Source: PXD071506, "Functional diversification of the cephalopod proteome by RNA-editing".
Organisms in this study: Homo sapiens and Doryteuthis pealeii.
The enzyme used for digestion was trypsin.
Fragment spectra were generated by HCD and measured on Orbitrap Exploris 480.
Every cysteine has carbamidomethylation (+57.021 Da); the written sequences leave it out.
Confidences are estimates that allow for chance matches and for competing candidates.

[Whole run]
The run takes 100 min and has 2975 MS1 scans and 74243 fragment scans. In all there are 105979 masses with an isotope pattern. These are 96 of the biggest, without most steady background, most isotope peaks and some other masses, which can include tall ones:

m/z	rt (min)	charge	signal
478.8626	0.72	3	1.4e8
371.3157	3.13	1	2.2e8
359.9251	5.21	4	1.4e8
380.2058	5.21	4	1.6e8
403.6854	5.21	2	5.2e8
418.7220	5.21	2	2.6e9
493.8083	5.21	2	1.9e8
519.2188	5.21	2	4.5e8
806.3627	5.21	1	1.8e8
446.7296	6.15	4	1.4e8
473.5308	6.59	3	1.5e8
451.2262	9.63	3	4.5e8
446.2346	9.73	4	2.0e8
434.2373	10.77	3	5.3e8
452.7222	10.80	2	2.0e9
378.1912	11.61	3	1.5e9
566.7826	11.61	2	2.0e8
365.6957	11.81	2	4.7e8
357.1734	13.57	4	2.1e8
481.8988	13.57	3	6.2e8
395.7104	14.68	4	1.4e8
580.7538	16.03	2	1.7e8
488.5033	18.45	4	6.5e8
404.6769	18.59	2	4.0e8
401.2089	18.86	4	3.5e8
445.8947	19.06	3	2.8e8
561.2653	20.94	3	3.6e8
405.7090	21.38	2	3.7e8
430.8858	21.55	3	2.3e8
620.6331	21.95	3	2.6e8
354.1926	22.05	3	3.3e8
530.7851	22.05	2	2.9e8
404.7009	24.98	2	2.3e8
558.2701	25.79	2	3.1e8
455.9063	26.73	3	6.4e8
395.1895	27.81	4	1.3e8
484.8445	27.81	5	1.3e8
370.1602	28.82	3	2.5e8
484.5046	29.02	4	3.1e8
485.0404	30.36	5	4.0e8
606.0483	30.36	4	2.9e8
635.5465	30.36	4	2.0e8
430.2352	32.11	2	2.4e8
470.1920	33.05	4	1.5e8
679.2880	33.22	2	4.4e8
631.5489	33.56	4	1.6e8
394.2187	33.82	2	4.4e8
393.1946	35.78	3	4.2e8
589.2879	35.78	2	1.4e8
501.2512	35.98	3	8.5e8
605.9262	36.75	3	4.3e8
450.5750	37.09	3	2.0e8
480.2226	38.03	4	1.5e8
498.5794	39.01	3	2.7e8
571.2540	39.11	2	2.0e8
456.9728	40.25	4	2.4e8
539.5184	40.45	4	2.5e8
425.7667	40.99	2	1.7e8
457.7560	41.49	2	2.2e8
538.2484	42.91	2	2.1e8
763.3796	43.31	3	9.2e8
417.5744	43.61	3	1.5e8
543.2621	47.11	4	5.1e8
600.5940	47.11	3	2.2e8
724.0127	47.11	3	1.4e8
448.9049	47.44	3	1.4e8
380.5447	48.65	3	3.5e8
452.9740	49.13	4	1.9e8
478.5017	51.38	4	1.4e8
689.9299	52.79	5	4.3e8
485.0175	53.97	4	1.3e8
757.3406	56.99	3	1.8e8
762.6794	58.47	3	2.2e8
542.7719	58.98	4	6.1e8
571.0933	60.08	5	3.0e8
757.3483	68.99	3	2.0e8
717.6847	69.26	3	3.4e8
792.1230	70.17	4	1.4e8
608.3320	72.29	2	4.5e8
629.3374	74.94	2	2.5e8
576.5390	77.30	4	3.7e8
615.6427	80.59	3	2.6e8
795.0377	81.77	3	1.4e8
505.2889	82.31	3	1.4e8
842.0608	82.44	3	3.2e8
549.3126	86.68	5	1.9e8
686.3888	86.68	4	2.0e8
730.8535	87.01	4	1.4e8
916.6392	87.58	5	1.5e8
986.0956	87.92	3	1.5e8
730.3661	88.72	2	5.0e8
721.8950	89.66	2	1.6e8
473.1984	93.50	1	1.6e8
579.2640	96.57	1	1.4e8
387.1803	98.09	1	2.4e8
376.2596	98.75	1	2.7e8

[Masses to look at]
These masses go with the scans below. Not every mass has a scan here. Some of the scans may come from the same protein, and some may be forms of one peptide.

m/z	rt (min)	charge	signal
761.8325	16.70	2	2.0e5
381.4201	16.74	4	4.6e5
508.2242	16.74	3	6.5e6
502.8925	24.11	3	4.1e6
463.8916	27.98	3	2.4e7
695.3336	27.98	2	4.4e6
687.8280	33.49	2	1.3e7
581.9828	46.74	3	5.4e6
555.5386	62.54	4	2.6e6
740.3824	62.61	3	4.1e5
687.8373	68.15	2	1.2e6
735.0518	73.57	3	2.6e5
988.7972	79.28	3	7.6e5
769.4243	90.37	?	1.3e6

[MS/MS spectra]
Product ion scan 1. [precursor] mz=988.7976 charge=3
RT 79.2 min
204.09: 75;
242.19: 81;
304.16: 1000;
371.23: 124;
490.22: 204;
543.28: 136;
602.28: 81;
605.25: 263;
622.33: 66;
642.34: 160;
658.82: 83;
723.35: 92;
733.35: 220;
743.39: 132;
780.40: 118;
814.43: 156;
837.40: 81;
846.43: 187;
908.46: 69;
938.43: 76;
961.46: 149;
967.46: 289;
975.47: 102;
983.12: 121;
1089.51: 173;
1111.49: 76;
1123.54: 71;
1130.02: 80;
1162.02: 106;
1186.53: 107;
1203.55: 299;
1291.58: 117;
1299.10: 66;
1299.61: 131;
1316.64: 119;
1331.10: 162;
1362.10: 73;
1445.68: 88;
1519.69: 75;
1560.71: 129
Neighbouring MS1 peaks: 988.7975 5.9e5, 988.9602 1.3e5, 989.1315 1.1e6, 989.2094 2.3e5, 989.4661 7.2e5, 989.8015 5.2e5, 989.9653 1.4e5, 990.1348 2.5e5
Sequence: KLEGDVTAM(ox)QSDLDELNNELKDADER
Est. probability: 99%
Peak annotations: b2 (242.19) | y2 (304.16) | b3 (371.23) | y4 (490.22) | b5 (543.28) | y10 2+ (602.28) | y5 (605.25) | b6 (642.34) | y11 2+ (658.82) | y12 2+ (723.35) | y6 (733.35) | b7 (743.39) | b8 (814.43) | y14 2+ (837.40) | y7 (846.43) | b17 2+ (938.43) | b9 (961.46) | precursor-CH4SO 3+ (967.46) | y8 (975.47) | precursor-NH3 3+ (983.12) | b10 (1089.51) | y19 2+ (1111.49) | y20-CH4SO 2+ (1130.02) | y20 2+ (1162.02) | y10-NH3 (1186.53) | y10 (1203.55) | b12 (1291.58) | y11-NH3 (1299.61) | y11 (1316.64) | b24 2+ (1331.10) | y24 2+ (1362.10) | y12 (1445.68) | b14 (1519.69) | y13 (1560.71)

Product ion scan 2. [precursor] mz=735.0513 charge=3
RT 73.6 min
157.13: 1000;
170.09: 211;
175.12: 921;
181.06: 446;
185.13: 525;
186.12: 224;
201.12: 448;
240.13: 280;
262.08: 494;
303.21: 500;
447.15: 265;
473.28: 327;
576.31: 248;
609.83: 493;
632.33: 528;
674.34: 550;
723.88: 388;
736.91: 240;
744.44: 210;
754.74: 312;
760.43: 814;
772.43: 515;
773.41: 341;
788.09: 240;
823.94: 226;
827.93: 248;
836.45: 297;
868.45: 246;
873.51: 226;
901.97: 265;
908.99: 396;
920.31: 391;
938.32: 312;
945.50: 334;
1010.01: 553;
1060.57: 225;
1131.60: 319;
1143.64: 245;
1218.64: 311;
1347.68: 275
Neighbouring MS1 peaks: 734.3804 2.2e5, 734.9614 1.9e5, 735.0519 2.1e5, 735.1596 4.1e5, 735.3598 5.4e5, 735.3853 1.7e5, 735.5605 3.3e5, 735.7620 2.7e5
Sequence: AIESMQASLEAEAKGKAEALR
Est. probability: 90%
Peak annotations: a2 (157.13) | y1 (175.12) | b2 (185.13) | y14 2+ (736.91) | y7 (744.44) | y15 2+ (772.43) | y16-NH3 2+ (827.93) | y16 2+ (836.45) | y17 2+ (901.97) | y18 2+ (945.50) | y19 2+ (1010.01) | y11 (1143.64)

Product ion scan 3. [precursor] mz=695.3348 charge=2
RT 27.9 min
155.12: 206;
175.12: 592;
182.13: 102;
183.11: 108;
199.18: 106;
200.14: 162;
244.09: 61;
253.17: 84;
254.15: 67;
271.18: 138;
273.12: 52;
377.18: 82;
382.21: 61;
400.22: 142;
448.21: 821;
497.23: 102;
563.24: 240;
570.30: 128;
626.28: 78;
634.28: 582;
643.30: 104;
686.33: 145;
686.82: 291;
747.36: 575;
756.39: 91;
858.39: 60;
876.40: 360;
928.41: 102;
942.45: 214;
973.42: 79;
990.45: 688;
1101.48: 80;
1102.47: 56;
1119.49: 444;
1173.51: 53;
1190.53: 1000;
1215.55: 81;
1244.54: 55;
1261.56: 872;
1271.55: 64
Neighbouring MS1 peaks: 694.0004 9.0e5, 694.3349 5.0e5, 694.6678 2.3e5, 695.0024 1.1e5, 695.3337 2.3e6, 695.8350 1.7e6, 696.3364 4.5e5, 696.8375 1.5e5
Sequence: KAAENELADASDR
Est. probability: 99%
Peak annotations: y1 (175.12) | b2-H2O (182.13) | b2-NH3 (183.11) | b2 (200.14) | EN internal (244.09) | b3-H2O (253.17) | b3-NH3 (254.15) | b3 (271.18) | y2-NH3 (273.12) | y3 (377.18) | b4-H2O (382.21) | b4 (400.22) | y4 (448.21) | b5-NH3 (497.23) | y5 (563.24) | b6-NH3 (626.28) | y6 (634.28) | b6 (643.30) | precursor-H2O 2+ (686.33) | precursor-NH3 2+ (686.82) | y7 (747.36) | b7 (756.39) | y8-H2O (858.39) | y8 (876.40) | b9 (942.45) | y9-NH3 (973.42) | y9 (990.45) | y10-H2O (1101.48) | y10-NH3 (1102.47) | y10 (1119.49) | y11-NH3 (1173.51) | y11 (1190.53) | b12 (1215.55) | y12-NH3 (1244.54) | y12 (1261.56)

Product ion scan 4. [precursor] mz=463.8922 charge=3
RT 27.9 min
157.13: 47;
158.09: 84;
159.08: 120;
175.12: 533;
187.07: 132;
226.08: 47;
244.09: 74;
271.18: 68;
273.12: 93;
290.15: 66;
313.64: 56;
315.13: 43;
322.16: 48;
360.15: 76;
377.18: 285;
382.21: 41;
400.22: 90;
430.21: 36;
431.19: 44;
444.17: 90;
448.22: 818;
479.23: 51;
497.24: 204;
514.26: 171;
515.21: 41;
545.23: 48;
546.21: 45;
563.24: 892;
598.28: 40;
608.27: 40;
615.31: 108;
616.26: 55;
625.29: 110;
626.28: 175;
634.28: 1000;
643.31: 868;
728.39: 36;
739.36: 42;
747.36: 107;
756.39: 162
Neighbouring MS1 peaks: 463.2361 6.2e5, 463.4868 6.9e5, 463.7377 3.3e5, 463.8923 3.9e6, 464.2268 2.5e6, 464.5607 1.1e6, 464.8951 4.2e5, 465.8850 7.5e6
Same neutral mass as scan 3, in a different charge state and at about the same time. Shared peaks include that scan's b6, b7, y1, y3, y4, y5, y6 and y7.
Sequence: KAAENELADASDR
Est. probability: 99%
Peak annotations: y1-NH3 (158.09) | AS internal (159.08) | y1 (175.12) | AD internal (187.07) | EN-H2O internal (226.08) | EN internal (244.09) | b3 (271.18) | y2-NH3 (273.12) | y2 (290.15) | b6-NH3 2+ (313.64) | AEN internal (315.13) | b6 2+ (322.16) | y3-NH3 (360.15) | y3 (377.18) | b4-H2O (382.21) | b4 (400.22) | y4-H2O (430.21) | y4-NH3 (431.19) | AENE internal (444.17) | y4 (448.22) | b5-NH3 (497.24) | b5 (514.26) | y5-H2O (545.23) | y5-NH3 (546.21) | y5 (563.24) | a6 (615.31) | b6-H2O (625.29) | b6-NH3 (626.28) | y6 (634.28) | b6 (643.31) | a7 (728.39) | b7-NH3 (739.36) | y7 (747.36) | b7 (756.39)

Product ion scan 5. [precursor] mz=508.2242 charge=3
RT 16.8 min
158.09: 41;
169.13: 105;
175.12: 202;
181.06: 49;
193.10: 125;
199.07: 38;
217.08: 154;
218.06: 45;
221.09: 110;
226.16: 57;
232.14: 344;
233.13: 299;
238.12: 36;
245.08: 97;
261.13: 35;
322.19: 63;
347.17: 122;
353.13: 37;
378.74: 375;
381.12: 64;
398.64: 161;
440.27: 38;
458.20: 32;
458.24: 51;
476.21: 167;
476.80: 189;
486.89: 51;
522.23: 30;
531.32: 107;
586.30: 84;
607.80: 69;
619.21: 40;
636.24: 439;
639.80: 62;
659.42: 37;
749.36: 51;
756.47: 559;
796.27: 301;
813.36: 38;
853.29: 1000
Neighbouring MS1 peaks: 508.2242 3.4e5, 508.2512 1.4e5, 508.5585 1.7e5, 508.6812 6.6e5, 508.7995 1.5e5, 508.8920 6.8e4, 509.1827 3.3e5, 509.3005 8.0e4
Sequence: DEAKEHYQM(ox)AER
Est. probability: 90%
Peak annotations: y1-NH3 (158.09) | y1 (175.12) | a2 (217.08) | b2 (245.08) | y4-CH4SO (458.24) | precursor-CH4SO 3+ (486.89) | y4 (522.23) | y5-CH4SO (586.30) | y10-CH4SO 2+ (607.80) | y10 2+ (639.80) | y6-CH4SO (749.36) | y6 (813.36)

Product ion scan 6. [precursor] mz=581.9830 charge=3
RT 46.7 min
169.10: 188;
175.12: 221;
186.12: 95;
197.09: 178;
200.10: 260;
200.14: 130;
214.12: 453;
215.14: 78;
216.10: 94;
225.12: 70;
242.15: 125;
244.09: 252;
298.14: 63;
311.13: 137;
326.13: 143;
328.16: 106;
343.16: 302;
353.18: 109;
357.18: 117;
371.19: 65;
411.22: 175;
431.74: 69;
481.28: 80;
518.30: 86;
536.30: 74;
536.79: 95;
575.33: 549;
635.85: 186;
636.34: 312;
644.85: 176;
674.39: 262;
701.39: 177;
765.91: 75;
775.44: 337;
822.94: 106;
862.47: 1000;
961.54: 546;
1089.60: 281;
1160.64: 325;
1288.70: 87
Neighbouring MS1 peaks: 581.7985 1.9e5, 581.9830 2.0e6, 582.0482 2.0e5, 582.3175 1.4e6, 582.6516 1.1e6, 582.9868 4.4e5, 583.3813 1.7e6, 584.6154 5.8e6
Sequence: VNELQAQVSTVGSQKR
Est. probability: 99%
Peak annotations: y1 (175.12) | a2 (186.12) | b2-NH3 (197.09) | QA internal (200.10) | b2 (214.12) | SQ internal (216.10) | LQ internal (242.15) | NE internal (244.09) | b3-NH3 (326.13) | QAQ internal (328.16) | b3 (343.16) | ELQ-H2O internal (353.18) | NEL internal (357.18) | ELQ internal (371.19) | y8 2+ (431.74) | y9 2+ (481.28) | y4 (518.30) | y10-H2O 2+ (536.30) | y10-NH3 2+ (536.79) | y5 (575.33) | y12-H2O 2+ (635.85) | y12-NH3 2+ (636.34) | y12 2+ (644.85) | y6 (674.39) | y13 2+ (701.39) | y14 2+ (765.91) | y7 (775.44) | y15 2+ (822.94) | y8 (862.47) | y9 (961.54) | y10 (1089.60) | y11 (1160.64) | y12 (1288.70)

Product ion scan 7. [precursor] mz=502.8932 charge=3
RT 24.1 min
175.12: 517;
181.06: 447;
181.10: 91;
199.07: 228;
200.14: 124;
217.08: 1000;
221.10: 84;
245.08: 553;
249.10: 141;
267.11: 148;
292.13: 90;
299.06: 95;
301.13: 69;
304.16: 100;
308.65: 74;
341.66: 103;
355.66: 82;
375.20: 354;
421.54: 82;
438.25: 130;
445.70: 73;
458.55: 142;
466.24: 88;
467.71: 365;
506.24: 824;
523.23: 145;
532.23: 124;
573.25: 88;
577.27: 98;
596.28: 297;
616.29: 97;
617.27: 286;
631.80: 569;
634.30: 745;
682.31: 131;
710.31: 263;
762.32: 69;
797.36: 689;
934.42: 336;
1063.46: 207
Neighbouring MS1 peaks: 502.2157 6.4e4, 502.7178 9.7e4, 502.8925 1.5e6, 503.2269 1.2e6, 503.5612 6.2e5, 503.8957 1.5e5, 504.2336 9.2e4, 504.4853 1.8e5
Relative to scan 5, this peptide measures about 15.99 Da lighter. Recurring here: scan 5's b2 and y1. Moved by the same mass, divided by the ion's charge: that scan's y4 to 506.24, y6 to 797.36, y10 2+ to 631.80.
Sequence: DEAKEHYQMAER
Est. probability: 99%
Peak annotations: y1 (175.12) | AK internal (200.14) | a2 (217.08) | b2 (245.08) | EH-H2O internal (249.10) | EH internal (267.11) | YQ internal (292.13) | HY internal (301.13) | y2 (304.16) | y5-H2O 2+ (308.65) | b6 2+ (355.66) | y3 (375.20) | y10 3+ (421.54) | AKEH internal (466.24) | y7 2+ (467.71) | y4 (506.24) | y8-H2O 2+ (523.23) | y8 2+ (532.23) | b5 (573.25) | y9 2+ (596.28) | y5-H2O (616.29) | y5-NH3 (617.27) | y10 2+ (631.80) | y5 (634.30) | a6 (682.31) | b6 (710.31) | y6 (797.36) | y7 (934.42) | y8 (1063.46)

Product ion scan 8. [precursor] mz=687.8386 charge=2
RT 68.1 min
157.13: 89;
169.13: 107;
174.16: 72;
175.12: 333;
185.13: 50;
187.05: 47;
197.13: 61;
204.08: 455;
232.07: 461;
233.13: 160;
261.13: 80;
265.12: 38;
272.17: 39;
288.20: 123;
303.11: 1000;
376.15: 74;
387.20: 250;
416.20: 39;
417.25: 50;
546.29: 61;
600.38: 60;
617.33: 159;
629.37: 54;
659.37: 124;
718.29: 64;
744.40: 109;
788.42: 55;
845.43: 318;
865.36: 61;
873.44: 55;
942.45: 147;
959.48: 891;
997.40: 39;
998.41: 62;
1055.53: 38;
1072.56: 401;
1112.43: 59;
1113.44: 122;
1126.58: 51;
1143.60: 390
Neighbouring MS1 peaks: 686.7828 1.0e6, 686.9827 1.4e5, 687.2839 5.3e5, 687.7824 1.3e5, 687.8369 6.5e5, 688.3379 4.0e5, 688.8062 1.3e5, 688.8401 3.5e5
Sequence: CAAINGELEELR
Est. probability: 99%
Peak annotations: AI-CO internal (157.13) | y1 (175.12) | AI internal (185.13) | a2 (204.08) | b2 (232.07) | y2 (288.20) | b3 (303.11) | b4 (416.20) | y3 (417.25) | y4 (546.29) | y5 (659.37) | y6 (788.42) | y7 (845.43) | y8-NH3 (942.45) | y8 (959.48) | y9-NH3 (1055.53) | y9 (1072.56) | y10-NH3 (1126.58) | y10 (1143.60)

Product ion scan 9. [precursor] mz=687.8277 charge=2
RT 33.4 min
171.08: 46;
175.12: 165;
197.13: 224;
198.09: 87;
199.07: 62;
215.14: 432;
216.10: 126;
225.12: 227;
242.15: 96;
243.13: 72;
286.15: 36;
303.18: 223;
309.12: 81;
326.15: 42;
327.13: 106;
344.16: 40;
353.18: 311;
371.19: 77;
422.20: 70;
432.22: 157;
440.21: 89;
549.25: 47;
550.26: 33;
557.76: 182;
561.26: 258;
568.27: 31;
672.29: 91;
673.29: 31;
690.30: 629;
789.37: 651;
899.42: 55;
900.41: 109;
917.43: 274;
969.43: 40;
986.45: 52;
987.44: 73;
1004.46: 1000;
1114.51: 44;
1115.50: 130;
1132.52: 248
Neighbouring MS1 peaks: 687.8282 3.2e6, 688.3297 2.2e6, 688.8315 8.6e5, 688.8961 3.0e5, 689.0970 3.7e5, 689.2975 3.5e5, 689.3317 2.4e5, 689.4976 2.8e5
Sequence: ELQSQVEEEQR
Est. probability: 99%
Peak annotations: y1 (175.12) | QS-H2O internal (198.09) | a2 (215.14) | QS internal (216.10) | b2-H2O (225.12) | LQ internal (242.15) | b2 (243.13) | y2-NH3 (286.15) | y2 (303.18) | QSQ-H2O internal (326.15) | QSQ internal (344.16) | b3-H2O (353.18) | b3 (371.19) | y3 (432.22) | b4-H2O (440.21) | y9-H2O 2+ (557.76) | y4 (561.26) | b5-H2O (568.27) | y5-H2O (672.29) | y5 (690.30) | y6 (789.37) | y7-H2O (899.42) | y7-NH3 (900.41) | y7 (917.43) | y8-H2O (986.45) | y8-NH3 (987.44) | y8 (1004.46) | y9-H2O (1114.51) | y9-NH3 (1115.50) | y9 (1132.52)

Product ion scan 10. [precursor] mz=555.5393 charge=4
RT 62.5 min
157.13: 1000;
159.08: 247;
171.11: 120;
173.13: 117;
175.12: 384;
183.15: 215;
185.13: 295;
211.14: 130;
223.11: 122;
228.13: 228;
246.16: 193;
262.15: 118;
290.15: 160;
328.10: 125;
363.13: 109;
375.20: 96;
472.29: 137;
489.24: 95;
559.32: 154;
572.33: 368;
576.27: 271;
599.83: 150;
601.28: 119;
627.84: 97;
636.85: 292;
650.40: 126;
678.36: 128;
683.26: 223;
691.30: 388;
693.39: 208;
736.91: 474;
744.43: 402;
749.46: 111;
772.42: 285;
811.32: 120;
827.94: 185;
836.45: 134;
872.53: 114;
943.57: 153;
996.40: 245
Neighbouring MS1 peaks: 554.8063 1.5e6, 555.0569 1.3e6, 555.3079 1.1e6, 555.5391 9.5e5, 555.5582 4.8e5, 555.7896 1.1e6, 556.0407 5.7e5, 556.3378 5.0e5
Against scan 2, the neutral mass is about 16.00 Da heavier. The peaks in common include that scan's b2, y1, y7, y14 2+, y15 2+ and y16 2+.
Sequence: AIESM(ox)QASLEAEAKGKAEALR
Est. probability: 99%
Peak annotations: a2 (157.13) | AS internal (159.08) | y1 (175.12) | b2 (185.13) | SM(ox)Q internal (363.13) | y9 2+ (472.29) | y5 (559.32) | y11 2+ (572.33) | y12-H2O 2+ (627.84) | y12 2+ (636.85) | y13 2+ (693.39) | y14 2+ (736.91) | y7 (744.43) | y15 2+ (772.42) | y16-NH3 2+ (827.94) | y16 2+ (836.45) | y8 (872.53) | y9 (943.57)

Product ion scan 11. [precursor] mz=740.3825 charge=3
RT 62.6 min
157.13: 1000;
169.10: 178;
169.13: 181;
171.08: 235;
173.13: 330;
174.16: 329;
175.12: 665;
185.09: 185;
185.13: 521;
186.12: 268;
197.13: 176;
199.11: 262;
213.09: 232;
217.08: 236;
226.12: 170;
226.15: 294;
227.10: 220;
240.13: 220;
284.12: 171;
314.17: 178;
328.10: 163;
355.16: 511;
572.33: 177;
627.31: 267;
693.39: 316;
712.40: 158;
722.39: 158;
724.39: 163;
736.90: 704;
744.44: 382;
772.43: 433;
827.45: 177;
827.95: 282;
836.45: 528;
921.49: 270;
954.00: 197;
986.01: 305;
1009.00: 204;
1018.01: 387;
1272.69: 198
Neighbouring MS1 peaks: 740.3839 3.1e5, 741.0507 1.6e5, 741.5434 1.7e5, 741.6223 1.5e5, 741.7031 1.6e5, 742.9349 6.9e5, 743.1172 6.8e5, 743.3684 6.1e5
Same neutral mass as scan 10, at another charge and at about the same time. The peaks in common include scan 10's b2, y1, y7, y11 2+, y13 2+, y14 2+, y15 2+ and y16 2+.
Sequence: AIESM(ox)QASLEAEAKGKAEALR
Est. probability: 99%
Peak annotations: a2 (157.13) | y1 (175.12) | b2 (185.13) | KG internal (186.12) | ES internal (217.08) | b3 (314.17) | y11 2+ (572.33) | y13 2+ (693.39) | y14 2+ (736.90) | y7 (744.44) | y15 2+ (772.43) | y16-H2O 2+ (827.45) | y16-NH3 2+ (827.95) | y16 2+ (836.45) | y19-CH4SO 2+ (986.01) | y19-H2O 2+ (1009.00) | y19 2+ (1018.01) | y12 (1272.69)

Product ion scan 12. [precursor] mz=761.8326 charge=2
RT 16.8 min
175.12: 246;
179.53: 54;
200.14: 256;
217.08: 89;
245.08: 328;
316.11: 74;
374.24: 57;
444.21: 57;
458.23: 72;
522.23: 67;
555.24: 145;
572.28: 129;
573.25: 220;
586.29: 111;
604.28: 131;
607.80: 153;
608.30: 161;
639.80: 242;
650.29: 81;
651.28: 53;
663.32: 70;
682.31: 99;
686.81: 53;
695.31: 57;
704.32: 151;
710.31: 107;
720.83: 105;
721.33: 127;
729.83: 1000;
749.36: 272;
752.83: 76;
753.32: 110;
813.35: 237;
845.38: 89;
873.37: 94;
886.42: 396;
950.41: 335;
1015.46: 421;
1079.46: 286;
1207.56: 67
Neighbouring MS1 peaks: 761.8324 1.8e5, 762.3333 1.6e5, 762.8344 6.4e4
The same neutral mass as scan 5, in a different charge state and at about the same time. Shared peaks include that scan's b2, y1, y4, y6 and y10 2+.
Sequence: DEAKEHYQM(ox)AER
Est. probability: 99%
Peak annotations: y1 (175.12) | AK internal (200.14) | a2 (217.08) | b2 (245.08) | b3 (316.11) | b4 (444.21) | y4-CH4SO (458.23) | y4 (522.23) | b5-H2O (555.24) | y9-CH4SO 2+ (572.28) | b5 (573.25) | y5-CH4SO (586.29) | y9 2+ (604.28) | y10-CH4SO 2+ (607.80) | y10-CH4SO 2+ M+1 (608.30) | y10 2+ (639.80) | y5 (650.29) | a6 (682.31) | y11-H2O 2+ (695.31) | y11 2+ (704.32) | b6 (710.31) | precursor-CH4SO 2+ (729.83) | y6-CH4SO (749.36) | precursor-H2O 2+ (752.83) | precursor-NH3 2+ (753.32) | y6 (813.35) | a7 (845.38) | b7 (873.37) | y7-CH4SO (886.42) | y7 (950.41) | y8-CH4SO (1015.46) | y8 (1079.46) | y9 (1207.56)

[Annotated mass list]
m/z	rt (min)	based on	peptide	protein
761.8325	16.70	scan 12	DEAKEHYQM(ox)AER	MYH
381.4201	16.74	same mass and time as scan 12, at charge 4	DEAKEHYQM(ox)AER	MYH
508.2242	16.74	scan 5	DEAKEHYQM(ox)AER	MYH
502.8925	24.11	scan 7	DEAKEHYQMAER	MYH
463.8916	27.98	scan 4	KAAENELADASDR	MYH
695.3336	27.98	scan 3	KAAENELADASDR	MYH
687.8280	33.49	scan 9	ELQSQVEEEQR	MYH
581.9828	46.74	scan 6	VNELQAQVSTVGSQKR	MYH
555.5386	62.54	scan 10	AIESM(ox)QASLEAEAKGKAEALR	MYH
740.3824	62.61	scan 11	AIESM(ox)QASLEAEAKGKAEALR	MYH
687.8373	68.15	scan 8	CAAINGELEELR	MYH
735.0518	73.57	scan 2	AIESMQASLEAEAKGKAEALR	MYH
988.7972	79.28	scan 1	KLEGDVTAM(ox)QSDLDELNNELKDADER	MYH
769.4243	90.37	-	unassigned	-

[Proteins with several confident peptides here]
- Scans 1, 2, 3, 4, 5, 6, 7, 8, 9, 10, 11 and 12: 7 peptides of Myosin heavy chain isoform C (MYH, G4V4Y8, Doryteuthis pealeii). These scans cover residues 1593-1613, 1652-1662, 1665-1676, 1678-1689 and 1700-1754 of its 1948 residues.